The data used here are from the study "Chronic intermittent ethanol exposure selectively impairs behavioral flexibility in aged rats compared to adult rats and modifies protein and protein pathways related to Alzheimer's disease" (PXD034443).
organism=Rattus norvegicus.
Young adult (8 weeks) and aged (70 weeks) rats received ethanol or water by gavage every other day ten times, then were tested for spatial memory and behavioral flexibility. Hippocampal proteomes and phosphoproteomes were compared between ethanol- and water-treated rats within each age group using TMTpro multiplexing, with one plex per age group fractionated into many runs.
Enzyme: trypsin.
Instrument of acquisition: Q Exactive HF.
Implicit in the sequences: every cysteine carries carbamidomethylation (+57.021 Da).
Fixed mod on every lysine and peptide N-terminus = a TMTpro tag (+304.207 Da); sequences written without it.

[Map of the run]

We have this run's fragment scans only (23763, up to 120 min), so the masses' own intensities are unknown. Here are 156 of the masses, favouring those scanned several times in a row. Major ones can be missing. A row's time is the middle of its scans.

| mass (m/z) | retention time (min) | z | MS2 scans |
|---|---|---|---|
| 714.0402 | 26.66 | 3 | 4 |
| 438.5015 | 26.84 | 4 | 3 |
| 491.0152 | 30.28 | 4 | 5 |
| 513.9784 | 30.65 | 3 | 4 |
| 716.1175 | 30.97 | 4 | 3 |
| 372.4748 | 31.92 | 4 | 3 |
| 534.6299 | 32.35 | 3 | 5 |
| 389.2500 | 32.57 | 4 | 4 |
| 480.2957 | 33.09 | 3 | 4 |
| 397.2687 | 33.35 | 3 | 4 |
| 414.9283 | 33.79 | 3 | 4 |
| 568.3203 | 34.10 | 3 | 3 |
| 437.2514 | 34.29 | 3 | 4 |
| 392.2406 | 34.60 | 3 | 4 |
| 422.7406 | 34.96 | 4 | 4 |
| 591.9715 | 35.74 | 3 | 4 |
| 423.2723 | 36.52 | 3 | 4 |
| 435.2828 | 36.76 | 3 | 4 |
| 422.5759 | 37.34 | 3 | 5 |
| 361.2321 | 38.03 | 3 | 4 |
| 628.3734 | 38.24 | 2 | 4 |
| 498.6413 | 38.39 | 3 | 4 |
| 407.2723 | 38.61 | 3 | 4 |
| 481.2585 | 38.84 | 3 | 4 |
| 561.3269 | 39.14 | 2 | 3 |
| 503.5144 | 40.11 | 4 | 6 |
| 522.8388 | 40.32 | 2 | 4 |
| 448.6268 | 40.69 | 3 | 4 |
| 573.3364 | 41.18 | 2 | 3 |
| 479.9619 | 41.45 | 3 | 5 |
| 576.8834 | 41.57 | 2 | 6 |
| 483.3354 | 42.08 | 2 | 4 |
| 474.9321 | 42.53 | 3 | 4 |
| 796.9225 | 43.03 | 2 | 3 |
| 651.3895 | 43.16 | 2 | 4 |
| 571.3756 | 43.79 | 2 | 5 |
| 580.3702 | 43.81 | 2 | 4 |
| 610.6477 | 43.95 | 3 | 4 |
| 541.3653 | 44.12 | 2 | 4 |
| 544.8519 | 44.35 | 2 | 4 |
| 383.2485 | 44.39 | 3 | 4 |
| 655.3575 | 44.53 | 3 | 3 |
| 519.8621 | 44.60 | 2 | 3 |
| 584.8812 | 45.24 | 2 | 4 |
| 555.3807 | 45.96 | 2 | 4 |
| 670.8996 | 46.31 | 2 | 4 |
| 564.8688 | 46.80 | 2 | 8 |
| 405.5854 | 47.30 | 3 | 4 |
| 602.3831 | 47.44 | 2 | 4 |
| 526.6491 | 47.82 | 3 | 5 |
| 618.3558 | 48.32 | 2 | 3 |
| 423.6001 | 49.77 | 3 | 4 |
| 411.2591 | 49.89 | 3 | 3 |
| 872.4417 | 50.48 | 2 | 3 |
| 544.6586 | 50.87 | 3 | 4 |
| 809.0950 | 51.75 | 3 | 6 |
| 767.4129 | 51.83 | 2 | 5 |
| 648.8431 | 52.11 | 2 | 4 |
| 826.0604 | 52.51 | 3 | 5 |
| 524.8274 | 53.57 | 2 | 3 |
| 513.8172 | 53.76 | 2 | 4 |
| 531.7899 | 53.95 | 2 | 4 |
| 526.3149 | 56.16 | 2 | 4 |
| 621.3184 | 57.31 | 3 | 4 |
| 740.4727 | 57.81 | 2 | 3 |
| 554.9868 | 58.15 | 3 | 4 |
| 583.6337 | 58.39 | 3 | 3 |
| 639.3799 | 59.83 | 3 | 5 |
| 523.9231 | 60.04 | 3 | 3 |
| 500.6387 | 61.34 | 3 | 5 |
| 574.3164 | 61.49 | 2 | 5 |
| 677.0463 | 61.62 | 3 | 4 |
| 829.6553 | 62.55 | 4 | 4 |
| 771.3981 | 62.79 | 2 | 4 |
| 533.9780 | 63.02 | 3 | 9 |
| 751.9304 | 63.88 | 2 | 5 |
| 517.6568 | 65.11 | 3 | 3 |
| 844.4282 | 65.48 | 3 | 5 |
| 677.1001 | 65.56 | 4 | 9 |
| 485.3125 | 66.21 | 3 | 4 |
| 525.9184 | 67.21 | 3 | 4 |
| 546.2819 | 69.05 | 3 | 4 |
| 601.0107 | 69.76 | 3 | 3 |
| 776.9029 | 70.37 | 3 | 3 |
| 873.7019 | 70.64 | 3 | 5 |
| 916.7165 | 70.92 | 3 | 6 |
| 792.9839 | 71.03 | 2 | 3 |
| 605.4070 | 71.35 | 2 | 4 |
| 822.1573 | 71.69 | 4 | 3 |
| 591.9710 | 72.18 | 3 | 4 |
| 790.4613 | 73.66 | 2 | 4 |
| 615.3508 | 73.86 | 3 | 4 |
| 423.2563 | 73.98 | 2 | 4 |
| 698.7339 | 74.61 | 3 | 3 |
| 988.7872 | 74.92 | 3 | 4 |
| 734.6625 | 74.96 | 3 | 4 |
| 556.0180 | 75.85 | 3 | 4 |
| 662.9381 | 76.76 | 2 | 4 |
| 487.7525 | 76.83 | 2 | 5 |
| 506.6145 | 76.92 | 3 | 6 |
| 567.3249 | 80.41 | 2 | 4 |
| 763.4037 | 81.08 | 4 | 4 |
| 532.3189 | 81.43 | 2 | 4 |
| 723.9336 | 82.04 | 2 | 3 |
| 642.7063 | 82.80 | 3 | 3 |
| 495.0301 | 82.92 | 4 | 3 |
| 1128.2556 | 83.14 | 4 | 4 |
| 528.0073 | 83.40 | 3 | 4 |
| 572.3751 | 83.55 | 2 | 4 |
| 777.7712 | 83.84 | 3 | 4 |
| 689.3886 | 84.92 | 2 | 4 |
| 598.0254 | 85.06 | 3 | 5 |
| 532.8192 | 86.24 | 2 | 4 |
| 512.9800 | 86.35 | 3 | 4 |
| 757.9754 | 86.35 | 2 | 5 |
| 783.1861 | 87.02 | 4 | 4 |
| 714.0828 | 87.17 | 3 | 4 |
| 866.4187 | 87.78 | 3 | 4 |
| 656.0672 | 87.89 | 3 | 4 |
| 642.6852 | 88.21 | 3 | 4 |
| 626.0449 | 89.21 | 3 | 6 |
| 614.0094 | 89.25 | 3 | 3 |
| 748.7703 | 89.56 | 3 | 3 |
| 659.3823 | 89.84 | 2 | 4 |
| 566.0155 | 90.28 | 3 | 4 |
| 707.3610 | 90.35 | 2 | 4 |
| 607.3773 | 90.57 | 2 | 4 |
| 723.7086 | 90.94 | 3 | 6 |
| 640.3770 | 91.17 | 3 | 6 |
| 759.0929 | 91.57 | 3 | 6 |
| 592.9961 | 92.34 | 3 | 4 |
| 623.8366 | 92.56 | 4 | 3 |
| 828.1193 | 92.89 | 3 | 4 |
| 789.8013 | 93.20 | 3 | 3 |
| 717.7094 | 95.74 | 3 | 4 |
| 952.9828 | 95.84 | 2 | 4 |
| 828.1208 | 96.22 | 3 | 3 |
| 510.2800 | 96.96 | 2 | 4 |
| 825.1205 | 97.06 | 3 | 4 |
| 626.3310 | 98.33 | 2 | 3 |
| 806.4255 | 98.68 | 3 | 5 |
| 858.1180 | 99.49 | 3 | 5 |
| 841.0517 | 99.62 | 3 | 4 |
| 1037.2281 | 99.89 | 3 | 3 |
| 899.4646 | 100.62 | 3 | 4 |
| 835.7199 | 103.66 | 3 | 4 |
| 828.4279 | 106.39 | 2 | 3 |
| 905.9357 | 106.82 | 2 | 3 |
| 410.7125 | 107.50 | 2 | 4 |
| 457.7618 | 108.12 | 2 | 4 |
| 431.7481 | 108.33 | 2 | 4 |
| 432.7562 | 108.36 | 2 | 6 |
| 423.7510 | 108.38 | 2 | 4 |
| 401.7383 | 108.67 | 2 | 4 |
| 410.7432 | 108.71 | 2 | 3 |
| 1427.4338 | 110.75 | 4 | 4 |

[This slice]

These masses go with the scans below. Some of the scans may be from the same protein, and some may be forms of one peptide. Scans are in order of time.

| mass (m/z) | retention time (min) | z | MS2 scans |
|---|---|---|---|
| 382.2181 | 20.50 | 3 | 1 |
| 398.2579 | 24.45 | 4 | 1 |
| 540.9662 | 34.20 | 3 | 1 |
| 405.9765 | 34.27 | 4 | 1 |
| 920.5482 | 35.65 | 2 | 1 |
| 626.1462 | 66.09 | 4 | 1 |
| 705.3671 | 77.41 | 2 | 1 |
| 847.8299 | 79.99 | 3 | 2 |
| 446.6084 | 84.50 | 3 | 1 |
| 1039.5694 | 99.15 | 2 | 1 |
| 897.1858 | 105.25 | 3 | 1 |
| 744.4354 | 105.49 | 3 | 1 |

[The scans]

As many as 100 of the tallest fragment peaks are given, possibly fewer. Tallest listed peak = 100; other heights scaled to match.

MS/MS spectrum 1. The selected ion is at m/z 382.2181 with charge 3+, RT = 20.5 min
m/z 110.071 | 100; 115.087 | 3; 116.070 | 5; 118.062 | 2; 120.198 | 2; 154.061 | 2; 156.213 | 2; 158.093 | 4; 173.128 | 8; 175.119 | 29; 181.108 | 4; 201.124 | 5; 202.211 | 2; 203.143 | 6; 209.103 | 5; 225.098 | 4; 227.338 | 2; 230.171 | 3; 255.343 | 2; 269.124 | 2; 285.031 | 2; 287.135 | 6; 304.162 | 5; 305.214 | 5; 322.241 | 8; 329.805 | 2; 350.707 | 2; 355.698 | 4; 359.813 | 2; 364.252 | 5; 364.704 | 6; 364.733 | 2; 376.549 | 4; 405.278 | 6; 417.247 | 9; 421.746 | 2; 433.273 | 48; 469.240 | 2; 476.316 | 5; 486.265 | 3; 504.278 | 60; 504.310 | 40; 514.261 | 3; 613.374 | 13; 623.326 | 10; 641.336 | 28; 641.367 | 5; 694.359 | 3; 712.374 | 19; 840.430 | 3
Assignments: y1 at 175.119 | y2 at 304.162 | y3 at 417.247 | y4 at 504.278 | y5 at 641.336 | y6 at 712.374 | b1 at 433.273 | b2 at 504.310 | b3 at 641.367 | b4^2+ at 364.704 | y1-17 at 158.093 | y2-17 at 287.135 | y4-18 at 486.265 | y5-18 at 623.326 | y6-18 at 694.359 | b4-18^2+ at 355.698 | a1 at 405.278 | a2 at 476.316 | a3 at 613.374 | internal-SL-28 at 173.128 | internal-AH-28 at 181.108 | internal-SL at 201.124 | internal-AH at 209.103 | internal-HS at 225.098 | immonium H at 110.071 | cleaved tag at 305.214
Top hit: QAHSLER
Confidence: 99%
Competing matches: none
Protein: Myelin proteolipid protein (Plp1, P60203)

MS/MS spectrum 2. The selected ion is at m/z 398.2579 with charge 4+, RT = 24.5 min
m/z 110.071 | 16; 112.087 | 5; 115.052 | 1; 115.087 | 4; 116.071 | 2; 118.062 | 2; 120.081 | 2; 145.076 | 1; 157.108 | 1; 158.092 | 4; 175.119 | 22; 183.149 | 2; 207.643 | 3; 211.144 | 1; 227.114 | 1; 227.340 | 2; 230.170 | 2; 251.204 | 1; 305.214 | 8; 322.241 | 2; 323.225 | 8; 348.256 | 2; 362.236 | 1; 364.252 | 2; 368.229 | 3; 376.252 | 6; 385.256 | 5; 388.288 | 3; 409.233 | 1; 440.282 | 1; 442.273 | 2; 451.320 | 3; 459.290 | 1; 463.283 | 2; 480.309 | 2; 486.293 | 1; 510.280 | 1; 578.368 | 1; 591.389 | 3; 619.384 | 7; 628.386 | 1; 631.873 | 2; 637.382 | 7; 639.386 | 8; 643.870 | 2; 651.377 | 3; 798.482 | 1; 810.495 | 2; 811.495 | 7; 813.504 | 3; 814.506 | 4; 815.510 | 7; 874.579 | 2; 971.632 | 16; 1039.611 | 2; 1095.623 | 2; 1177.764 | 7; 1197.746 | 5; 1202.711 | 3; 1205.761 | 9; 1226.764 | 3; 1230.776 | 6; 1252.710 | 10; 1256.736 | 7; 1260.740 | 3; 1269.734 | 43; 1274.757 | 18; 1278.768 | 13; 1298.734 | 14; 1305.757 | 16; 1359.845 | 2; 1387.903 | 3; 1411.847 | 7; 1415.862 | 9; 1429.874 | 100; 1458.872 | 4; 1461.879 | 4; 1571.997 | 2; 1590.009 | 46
Assignments: y1 at 175.119 | y3 at 385.256 | y5 at 874.579 | y6 at 971.632 | b1 at 376.252 | b2 at 463.283 | b3 at 619.384 | b6 at 1205.761 | y1-18 at 157.108 | y1-17 at 158.092 | y3-17 at 368.229 | y8-17 at 1197.746 | a1 at 348.256 | a3 at 591.389 | a6 at 1177.764 | parent at 1590.009 | immonium R-17 at 112.087 | cleaved tag at 305.214
Top hit: ASRPGKPLR
Confidence: 99%
Competing matches: none
Protein: DNA repair endonuclease XPF (Ercc4, D3ZT95)

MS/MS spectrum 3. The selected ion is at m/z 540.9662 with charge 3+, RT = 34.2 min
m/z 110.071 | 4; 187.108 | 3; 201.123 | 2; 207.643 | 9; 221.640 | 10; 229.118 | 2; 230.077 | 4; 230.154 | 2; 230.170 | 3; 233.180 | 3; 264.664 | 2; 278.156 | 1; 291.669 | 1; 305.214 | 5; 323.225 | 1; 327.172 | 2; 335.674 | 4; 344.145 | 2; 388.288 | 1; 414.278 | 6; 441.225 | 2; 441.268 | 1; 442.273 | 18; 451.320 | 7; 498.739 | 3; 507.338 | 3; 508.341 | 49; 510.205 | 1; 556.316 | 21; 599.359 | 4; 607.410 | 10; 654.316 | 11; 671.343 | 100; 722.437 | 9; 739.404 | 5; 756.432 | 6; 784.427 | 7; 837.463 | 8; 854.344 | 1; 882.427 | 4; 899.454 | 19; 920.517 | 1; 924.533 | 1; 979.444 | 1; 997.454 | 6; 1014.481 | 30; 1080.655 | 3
Assignments: y1 at 451.320 | y2 at 508.341 | y3 at 607.410 | y4 at 722.437 | y5 at 837.463 | b1 at 442.273 | b1^2+ at 221.640 | b2 at 556.316 | b3 at 671.343 | b4 at 784.427 | b5 at 899.454 | b6 at 1014.481 | b3-17 at 654.316 | b3-18^2+ at 327.172 | b5-17 at 882.427 | b5-18^2+ at 441.225 | b6-17 at 997.454 | b6-18^2+ at 498.739 | a1 at 414.278 | a4 at 756.432 | internal-DL-28 at 201.123 | internal-DL at 229.118 | internal-ND at 230.077 | internal-DLD at 344.145 | immonium H at 110.071 | cleaved tag at 305.214
Top hit: HNDLDDVGK
Confidence: 99%
Competing matches: none
Protein: Alanine--tRNA ligase, cytoplasmic (Aars1, P50475)

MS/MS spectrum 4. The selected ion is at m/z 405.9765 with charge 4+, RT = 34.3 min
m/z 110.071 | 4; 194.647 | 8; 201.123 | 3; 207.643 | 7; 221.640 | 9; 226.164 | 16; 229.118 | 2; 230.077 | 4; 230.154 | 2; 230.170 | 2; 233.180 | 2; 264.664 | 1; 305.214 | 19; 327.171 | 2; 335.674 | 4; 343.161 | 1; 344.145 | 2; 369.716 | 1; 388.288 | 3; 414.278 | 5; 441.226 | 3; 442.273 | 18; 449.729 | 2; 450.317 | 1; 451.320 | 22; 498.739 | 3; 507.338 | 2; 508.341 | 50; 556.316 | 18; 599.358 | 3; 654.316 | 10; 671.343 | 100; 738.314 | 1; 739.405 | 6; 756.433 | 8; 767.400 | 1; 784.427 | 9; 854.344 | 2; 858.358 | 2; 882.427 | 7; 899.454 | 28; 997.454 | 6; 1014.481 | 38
Same neutral mass as scan 3, in a different charge state and at about the same time. Recurring here: that scan's b1^2+, b2, b3, b4, b5, b6, y1 and y2.
Assignments: y1 at 451.320 | y1^2+ at 226.164 | y2 at 508.341 | b1 at 442.273 | b1^2+ at 221.640 | b2 at 556.316 | b3 at 671.343 | b4 at 784.427 | b5 at 899.454 | b6 at 1014.481 | b3-17 at 654.316 | b3-18^2+ at 327.171 | b4-17 at 767.400 | b5-17 at 882.427 | b5-18^2+ at 441.226 | b6-17 at 997.454 | b6-18^2+ at 498.739 | a1 at 414.278 | a4 at 756.433 | internal-DL-28 at 201.123 | internal-DL at 229.118 | internal-ND at 230.077 | internal-NDL at 343.161 | internal-DLD at 344.145 | immonium H at 110.071 | cleaved tag at 305.214
Top hit: HNDLDDVGK
Confidence: 99%
Competing matches: none
Protein: Alanine--tRNA ligase, cytoplasmic (Aars1, P50475)

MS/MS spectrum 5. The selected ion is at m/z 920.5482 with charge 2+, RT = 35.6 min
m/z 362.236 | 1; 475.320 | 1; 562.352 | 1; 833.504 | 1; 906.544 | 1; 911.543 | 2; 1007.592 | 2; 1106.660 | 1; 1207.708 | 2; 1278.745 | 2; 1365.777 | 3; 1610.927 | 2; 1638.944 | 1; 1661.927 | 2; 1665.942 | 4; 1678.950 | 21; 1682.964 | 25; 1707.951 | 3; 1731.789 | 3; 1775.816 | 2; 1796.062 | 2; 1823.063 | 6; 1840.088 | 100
Assignments: y6 at 906.544 | y7 at 1007.592 | y8 at 1106.660 | y9 at 1207.708 | y10 at 1278.745 | y11 at 1365.777 | b1 at 362.236 | b2 at 475.320 | b3 at 562.352 | b6 at 833.504 | parent-18^2+ at 911.543 | parent at 1840.088
Top hit: GLSATVTGGQKGR
Confidence: 90%
Competing matches: none
Protein: Myelin proteolipid protein (Plp1, P60203)

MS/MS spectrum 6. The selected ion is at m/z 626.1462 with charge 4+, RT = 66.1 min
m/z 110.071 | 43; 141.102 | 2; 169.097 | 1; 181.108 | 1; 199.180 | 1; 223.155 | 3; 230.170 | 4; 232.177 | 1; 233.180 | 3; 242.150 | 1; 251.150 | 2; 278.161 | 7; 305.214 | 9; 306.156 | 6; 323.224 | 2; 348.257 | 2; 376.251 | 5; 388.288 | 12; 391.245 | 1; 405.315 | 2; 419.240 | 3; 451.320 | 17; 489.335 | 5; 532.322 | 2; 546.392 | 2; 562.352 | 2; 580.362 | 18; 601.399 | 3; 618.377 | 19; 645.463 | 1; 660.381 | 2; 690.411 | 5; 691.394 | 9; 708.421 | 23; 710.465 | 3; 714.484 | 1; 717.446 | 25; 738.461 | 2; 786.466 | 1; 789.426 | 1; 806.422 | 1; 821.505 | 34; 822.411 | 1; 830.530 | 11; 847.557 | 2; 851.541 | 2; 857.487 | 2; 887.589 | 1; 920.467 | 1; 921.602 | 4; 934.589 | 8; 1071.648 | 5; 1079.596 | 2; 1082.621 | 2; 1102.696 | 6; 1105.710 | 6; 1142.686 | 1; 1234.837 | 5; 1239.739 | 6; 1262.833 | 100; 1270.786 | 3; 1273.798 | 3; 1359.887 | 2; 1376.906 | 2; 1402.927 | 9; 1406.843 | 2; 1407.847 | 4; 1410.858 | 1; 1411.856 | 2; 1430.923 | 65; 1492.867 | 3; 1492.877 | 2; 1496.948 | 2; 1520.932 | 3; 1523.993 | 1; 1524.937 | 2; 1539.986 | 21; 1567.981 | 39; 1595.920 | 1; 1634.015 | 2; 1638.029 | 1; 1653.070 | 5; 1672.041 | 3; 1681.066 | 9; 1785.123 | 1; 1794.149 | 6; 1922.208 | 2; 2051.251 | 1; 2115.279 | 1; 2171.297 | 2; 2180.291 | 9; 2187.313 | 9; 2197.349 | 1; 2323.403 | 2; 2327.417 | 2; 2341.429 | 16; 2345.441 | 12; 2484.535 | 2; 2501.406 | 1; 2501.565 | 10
Assignments: y1 at 451.320 | y2 at 580.362 | y3 at 708.421 | y4 at 821.505 | y5 at 934.589 | y6 at 1071.648 | y7 at 1142.686 | y8 at 1239.739 | y9 at 1672.041 | y10 at 1785.123 | b1 at 376.251 | b2 at 489.335 | b3 at 618.377 | b4 at 717.446 | b5 at 830.530 | b6 at 1262.833 | b7 at 1359.887 | b8 at 1430.923 | b9 at 1567.981 | b10 at 1681.066 | b11 at 1794.149 | b12 at 1922.208 | b13 at 2051.251 | y2-18 at 562.352 | y3-18 at 690.411 | y3-17 at 691.394 | a1 at 348.257 | a6 at 1234.837 | a8 at 1402.927 | a9 at 1539.986 | a10 at 1653.070 | parent at 2501.565 | internal-PA-28 at 141.102 | internal-PA at 169.097 | internal-HI-28 at 223.155 | internal-LQ at 242.150 | internal-HI at 251.150 | internal-PAH at 306.156 | internal-PAHI at 419.240 | internal-PAHIL at 532.322 | internal-IK at 546.392 | internal-KPA at 601.399 | internal-VIK at 645.463 | internal-PAHILQ at 660.381 | internal-IKPA at 714.484 | internal-KPAH at 738.461 | immonium H at 110.071 | cleaved tag at 305.214
Top hit: ALEVIKPAHILQEK
Confidence: 99%
Competing matches: none
Protein: Eukaryotic translation initiation factor 3 subunit A (Eif3a, Q1JU68)

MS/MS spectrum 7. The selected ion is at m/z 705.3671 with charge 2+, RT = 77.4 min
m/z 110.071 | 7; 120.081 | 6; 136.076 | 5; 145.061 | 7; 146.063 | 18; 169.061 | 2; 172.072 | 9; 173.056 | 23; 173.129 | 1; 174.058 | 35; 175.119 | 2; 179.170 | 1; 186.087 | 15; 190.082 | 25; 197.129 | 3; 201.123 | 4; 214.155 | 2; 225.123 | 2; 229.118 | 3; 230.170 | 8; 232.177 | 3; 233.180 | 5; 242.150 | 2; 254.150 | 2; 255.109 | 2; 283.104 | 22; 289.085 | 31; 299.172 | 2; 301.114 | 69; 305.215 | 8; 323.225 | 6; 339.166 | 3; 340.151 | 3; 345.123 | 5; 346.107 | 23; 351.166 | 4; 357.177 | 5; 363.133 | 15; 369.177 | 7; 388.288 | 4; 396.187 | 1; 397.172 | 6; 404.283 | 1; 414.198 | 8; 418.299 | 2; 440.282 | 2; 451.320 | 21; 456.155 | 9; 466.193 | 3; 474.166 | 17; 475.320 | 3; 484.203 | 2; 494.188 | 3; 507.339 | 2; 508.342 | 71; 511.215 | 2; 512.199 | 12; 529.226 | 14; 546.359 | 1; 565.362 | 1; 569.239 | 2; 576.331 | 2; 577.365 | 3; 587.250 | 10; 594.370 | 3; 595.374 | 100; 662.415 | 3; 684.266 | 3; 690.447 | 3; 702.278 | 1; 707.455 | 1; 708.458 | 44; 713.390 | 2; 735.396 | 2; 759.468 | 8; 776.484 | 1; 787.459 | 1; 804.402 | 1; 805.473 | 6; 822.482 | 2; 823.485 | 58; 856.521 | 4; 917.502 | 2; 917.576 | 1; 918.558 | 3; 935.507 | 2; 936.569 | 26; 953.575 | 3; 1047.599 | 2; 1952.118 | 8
Assignments: none
Top hit: no confident match

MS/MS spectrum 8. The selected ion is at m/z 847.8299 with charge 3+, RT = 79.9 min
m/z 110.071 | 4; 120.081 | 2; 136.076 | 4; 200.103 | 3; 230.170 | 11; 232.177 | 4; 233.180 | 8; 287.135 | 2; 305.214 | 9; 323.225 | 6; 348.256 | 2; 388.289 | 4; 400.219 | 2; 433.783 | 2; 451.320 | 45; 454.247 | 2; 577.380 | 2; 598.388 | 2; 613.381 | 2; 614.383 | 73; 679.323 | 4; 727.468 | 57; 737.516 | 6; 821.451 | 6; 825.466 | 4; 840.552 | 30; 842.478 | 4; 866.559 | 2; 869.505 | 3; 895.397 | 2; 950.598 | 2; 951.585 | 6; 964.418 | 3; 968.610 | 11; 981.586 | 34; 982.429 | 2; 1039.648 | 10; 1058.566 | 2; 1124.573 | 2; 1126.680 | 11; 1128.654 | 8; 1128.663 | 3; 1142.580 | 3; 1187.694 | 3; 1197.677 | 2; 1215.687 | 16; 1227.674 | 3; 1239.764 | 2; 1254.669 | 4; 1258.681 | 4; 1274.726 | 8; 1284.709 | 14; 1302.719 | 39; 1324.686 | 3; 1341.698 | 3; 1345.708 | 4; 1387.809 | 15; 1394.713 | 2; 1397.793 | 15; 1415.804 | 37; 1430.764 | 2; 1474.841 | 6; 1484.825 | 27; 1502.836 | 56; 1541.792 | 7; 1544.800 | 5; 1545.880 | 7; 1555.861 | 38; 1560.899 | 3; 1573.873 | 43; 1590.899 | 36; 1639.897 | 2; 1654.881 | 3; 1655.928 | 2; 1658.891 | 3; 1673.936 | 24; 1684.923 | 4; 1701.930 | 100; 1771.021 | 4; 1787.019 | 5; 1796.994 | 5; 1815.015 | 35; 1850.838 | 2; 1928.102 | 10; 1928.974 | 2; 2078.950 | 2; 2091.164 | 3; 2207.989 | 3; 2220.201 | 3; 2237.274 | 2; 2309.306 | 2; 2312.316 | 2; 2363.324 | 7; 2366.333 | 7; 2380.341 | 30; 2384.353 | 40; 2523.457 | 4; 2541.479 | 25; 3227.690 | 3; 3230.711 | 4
Assignments: y1 at 451.320 | y2 at 614.383 | y3 at 727.468 | y4 at 840.552 | y5 at 968.610 | y6 at 1039.648 | y7 at 1126.680 | y8 at 1239.764 | y11 at 1560.899 | b1 at 737.516 | b2 at 866.559 | b2^2+ at 433.783 | b3 at 981.586 | b4 at 1128.654 | b5 at 1215.687 | b6 at 1302.719 | b7 at 1415.804 | b8 at 1502.836 | b9 at 1573.873 | b10 at 1701.930 | b11 at 1815.015 | b12 at 1928.102 | b13 at 2091.164 | y5-17 at 951.585 | y12-17 at 1658.891 | b5-18 at 1197.677 | b6-18 at 1284.709 | b7-18 at 1397.793 | b8-18 at 1484.825 | b9-18 at 1555.861 | b11-18 at 1796.994 | a5 at 1187.694 | a6 at 1274.726 | a7 at 1387.809 | a8 at 1474.841 | a9 at 1545.880 | a10 at 1673.936 | a11 at 1787.019 | parent at 2541.479 | internal-AQ at 200.103 | internal-SAQ at 287.135 | internal-LSAQ at 400.219 | immonium F at 120.081 | immonium Y at 136.076 | cleaved tag at 305.214
Top hit: KEDFSSLSAQLLYK
Confidence: 99%
Competing matches: none
Protein: Ankyrin repeat and FYVE domain containing 1 (Ankfy1, A0A8I5Y6Q8)

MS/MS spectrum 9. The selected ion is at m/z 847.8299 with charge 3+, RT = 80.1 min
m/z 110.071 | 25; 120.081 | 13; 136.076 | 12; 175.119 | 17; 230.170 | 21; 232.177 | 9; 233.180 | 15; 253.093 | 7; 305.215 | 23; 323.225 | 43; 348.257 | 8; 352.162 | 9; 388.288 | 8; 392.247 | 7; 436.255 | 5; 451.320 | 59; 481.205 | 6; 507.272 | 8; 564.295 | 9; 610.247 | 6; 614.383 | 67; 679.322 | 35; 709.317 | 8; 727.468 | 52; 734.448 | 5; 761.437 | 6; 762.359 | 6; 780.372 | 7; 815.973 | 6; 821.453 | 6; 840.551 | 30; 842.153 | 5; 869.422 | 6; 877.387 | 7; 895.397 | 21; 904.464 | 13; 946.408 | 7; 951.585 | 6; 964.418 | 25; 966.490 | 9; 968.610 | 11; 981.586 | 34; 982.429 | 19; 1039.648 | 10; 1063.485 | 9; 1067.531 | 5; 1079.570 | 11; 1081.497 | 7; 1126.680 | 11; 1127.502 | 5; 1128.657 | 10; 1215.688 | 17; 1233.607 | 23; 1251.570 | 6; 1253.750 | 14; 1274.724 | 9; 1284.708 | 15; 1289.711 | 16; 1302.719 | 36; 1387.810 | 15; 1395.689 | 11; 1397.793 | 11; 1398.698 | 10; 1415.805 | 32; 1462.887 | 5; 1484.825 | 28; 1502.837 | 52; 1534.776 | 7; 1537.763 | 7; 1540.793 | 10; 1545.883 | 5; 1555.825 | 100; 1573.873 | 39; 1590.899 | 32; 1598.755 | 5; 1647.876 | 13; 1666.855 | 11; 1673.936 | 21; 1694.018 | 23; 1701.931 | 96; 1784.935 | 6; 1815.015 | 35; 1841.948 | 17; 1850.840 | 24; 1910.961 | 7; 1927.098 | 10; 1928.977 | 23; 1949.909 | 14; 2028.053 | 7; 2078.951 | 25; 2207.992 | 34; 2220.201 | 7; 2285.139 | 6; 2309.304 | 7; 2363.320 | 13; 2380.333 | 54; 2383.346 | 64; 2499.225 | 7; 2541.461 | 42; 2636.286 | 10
Same precursor as scan 8 and at about the same time. Shared peaks include that scan's b11, y1, y2, y3, y4, y5, y6 and y7.
Assignments: y1 at 451.320 | y2 at 614.383 | y3 at 727.468 | y4 at 840.551 | y5 at 968.610 | y6 at 1039.648 | y7 at 1126.680 | b3 at 981.586 | b4 at 1128.657 | b5 at 1215.688 | b6 at 1302.719 | b7 at 1415.805 | b8 at 1502.837 | b9 at 1573.873 | b10 at 1701.931 | b11 at 1815.015 | y5-17 at 951.585 | b6-18 at 1284.708 | b7-18 at 1397.793 | b8-18 at 1484.825 | a6 at 1274.724 | a7 at 1387.810 | a9 at 1545.883 | a10 at 1673.936 | parent-17^3+ at 842.153 | parent at 2541.461 | immonium F at 120.081 | immonium Y at 136.076 | cleaved tag at 305.215
Top hit: KEDFSSLSAQLLYK
Confidence: 99%
Competing matches: none
Protein: Ankyrin repeat and FYVE domain containing 1 (Ankfy1, A0A8I5Y6Q8)

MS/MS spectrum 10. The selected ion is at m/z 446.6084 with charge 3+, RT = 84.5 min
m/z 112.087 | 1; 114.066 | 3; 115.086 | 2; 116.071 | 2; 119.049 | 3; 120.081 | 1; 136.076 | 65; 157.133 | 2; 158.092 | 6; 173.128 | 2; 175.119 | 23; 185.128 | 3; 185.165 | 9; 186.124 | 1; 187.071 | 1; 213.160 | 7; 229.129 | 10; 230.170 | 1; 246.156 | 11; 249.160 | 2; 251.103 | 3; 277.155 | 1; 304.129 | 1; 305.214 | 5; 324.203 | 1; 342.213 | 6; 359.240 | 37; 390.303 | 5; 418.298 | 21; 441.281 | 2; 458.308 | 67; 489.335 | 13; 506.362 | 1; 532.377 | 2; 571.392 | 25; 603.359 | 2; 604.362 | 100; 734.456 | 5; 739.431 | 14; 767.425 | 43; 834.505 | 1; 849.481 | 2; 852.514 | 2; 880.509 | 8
Assignments: y1 at 175.119 | y2 at 246.156 | y3 at 359.240 | y4 at 458.308 | y5 at 571.392 | y6 at 734.456 | y7 at 849.481 | b1 at 418.298 | b2 at 489.335 | b3 at 604.362 | b4 at 767.425 | b5 at 880.509 | y1-17 at 158.092 | y2-17 at 229.129 | y3-17 at 342.213 | y4-17 at 441.281 | a1 at 390.303 | a4 at 739.431 | a5 at 852.514 | internal-LA-28 at 157.133 | internal-LA at 185.128 | internal-LV-28 at 185.165 | internal-AD at 187.071 | internal-LV at 213.160 | internal-YL-28 at 249.160 | internal-YL at 277.155 | immonium R-17 at 112.087 | immonium Y at 136.076 | cleaved tag at 305.214
Top hit: LADYLVLAR
Confidence: 99%
Competing matches: none
Protein: Long-chain-fatty-acid--CoA ligase ACSBG1 (Acsbg1, Q924N5)

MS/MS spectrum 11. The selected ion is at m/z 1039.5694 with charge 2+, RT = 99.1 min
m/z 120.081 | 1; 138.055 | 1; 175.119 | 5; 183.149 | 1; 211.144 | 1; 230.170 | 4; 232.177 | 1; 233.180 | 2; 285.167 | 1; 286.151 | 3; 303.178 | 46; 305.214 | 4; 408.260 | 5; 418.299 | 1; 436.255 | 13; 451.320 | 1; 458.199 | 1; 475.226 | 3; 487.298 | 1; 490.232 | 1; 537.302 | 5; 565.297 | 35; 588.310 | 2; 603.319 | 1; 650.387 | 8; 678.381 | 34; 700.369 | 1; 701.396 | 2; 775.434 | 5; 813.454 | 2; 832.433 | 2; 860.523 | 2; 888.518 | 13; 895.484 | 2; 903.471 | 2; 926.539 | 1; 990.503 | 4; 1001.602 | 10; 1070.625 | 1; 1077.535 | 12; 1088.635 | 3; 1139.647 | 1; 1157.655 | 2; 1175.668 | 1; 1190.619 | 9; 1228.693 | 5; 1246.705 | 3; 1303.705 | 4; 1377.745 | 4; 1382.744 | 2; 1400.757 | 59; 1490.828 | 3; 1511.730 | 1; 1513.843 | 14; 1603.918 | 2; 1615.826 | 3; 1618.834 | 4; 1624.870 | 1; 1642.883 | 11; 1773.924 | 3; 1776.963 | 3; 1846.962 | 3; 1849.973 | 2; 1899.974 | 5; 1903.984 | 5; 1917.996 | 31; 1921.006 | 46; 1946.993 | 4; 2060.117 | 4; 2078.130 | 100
Assignments: y1 at 175.119 | y2 at 303.178 | y4 at 475.226 | y5 at 588.310 | y6 at 701.396 | y7 at 832.433 | y8 at 903.471 | y9 at 990.503 | y10 at 1077.535 | y11 at 1190.619 | y12 at 1303.705 | y13 at 1400.757 | y14 at 1513.843 | y15 at 1642.883 | b1 at 436.255 | b2 at 565.297 | b3 at 678.381 | b4 at 775.434 | b5 at 888.518 | b6 at 1001.602 | b7 at 1088.635 | b8 at 1175.668 | b9 at 1246.705 | b10 at 1377.745 | b11 at 1490.828 | b12 at 1603.918 | y2-18 at 285.167 | y2-17 at 286.151 | y4-17 at 458.199 | y13-18 at 1382.744 | y15-18 at 1624.870 | b7-18 at 1070.625 | b8-18 at 1157.655 | b9-18 at 1228.693 | a1 at 408.260 | a2 at 537.302 | a3 at 650.387 | a5 at 860.523 | parent at 2078.130 | internal-LP-28 at 183.149 | internal-LP at 211.144 | cleaved tag at 305.214
Top hit: MELPIISSAMLIGDQR
Confidence: 99%
Competing matches: none
Protein: Long-chain-fatty-acid--CoA ligase ACSBG1 (Acsbg1, Q924N5)

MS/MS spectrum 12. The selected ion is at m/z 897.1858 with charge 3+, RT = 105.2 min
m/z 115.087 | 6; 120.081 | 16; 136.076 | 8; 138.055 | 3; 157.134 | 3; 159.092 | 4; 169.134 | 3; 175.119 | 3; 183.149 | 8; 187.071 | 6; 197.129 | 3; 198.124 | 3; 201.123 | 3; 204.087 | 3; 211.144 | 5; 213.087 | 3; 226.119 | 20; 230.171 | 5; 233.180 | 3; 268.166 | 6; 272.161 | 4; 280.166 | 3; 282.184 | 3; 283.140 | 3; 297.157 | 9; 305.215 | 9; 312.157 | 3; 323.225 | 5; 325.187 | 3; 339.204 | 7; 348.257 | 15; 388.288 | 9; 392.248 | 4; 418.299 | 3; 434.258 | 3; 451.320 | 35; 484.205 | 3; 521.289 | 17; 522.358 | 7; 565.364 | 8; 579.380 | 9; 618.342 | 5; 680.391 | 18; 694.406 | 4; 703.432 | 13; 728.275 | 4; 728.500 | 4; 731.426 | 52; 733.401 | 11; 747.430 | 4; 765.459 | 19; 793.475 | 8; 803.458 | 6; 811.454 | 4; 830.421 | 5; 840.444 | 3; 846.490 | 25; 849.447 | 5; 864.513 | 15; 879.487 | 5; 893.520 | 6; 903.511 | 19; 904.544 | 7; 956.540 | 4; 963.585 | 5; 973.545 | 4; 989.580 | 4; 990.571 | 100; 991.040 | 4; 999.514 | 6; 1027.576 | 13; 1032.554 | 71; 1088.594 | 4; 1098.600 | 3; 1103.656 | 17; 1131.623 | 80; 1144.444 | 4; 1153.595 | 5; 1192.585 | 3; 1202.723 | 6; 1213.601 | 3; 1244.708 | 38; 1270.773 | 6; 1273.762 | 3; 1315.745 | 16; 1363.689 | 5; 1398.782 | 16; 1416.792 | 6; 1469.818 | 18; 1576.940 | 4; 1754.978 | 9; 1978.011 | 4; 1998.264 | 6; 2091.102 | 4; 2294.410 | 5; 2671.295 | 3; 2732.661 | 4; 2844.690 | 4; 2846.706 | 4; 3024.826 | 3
Assignments: y1 at 451.320 | y2 at 579.380 | y3 at 765.459 | y4 at 893.520 | y5 at 990.571 | y6 at 1103.656 | y7 at 1202.723 | y8 at 1273.762 | b1 at 434.258 | b4 at 733.401 | b5 at 846.490 | b6 at 903.511 | b7 at 1032.554 | b8 at 1131.623 | b9 at 1244.708 | b10 at 1315.745 | b11 at 1416.792 | y5-17 at 973.545 | y16-18^2+ at 1027.576 | b11-18 at 1398.782 | b12-18 at 1469.818 | internal-IP-28 at 183.149 | internal-AD at 187.071 | internal-PQ-28 at 198.124 | internal-IP at 211.144 | internal-PQ at 226.119 | internal-TAV at 272.161 | internal-IPQ at 339.204 | immonium W at 159.092 | cleaved tag at 305.215
Top hit: EIADLGEVLATAVIPQWQK
Confidence: 99%
Competing matches: none
Protein: Alanine--tRNA ligase, cytoplasmic (Aars1, P50475)

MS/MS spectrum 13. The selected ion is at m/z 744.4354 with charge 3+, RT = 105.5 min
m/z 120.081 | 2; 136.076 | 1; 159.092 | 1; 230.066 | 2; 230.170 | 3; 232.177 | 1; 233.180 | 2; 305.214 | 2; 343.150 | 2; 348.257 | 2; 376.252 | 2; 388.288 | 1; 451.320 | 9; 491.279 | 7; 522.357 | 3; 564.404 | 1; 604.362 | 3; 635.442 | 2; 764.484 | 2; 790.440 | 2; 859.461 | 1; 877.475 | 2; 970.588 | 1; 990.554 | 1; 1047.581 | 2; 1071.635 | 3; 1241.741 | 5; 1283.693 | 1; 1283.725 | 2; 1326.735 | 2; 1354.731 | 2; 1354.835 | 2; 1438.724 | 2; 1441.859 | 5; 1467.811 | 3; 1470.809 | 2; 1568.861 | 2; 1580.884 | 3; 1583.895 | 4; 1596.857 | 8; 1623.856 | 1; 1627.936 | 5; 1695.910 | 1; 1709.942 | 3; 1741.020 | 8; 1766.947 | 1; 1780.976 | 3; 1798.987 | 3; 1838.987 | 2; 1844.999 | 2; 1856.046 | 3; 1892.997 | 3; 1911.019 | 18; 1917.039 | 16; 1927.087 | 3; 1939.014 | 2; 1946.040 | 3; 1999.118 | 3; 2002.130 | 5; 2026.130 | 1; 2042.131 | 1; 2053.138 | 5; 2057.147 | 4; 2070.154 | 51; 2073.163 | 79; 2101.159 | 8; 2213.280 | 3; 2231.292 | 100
Assignments: none
Top hit: no confident match

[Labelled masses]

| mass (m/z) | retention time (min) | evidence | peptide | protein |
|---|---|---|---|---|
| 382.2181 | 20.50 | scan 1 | QAHSLER | Plp1 |
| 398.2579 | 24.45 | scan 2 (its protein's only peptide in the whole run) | ASRPGKPLR | Ercc4 (rests on one peptide) |
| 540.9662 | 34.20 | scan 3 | HNDLDDVGK | Aars1 |
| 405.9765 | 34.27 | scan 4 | HNDLDDVGK | Aars1 |
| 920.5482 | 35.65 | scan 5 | GLSATVTGGQKGR | Plp1 |
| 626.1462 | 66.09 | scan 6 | ALEVIKPAHILQEK | Eif3a |
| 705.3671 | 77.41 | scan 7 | unknown | - |
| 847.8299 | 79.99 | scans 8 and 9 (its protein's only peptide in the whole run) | KEDFSSLSAQLLYK | Ankfy1 (rests on one peptide) |
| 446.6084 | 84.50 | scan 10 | LADYLVLAR | Acsbg1 |
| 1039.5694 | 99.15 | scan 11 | MELPIISSAMLIGDQR | Acsbg1 |
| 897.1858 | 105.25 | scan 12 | EIADLGEVLATAVIPQWQK | Aars1 |
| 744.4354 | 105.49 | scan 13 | unknown | - |

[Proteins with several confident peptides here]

- Scans 1 and 5: 2 peptides of Myelin proteolipid protein (Plp1, P60203). These scans cover residues 112-124 and 131-137 of its 277 residues.
- Scans 3, 4 and 12: 2 peptides of Alanine--tRNA ligase, cytoplasmic (Aars1, P50475). These scans cover residues 82-90 and 794-812 of its 968 residues.
- Scans 10 and 11: 2 peptides of Long-chain-fatty-acid--CoA ligase ACSBG1 (Acsbg1, Q924N5). These scans cover residues 424-432 and 586-601 of its 721 residues.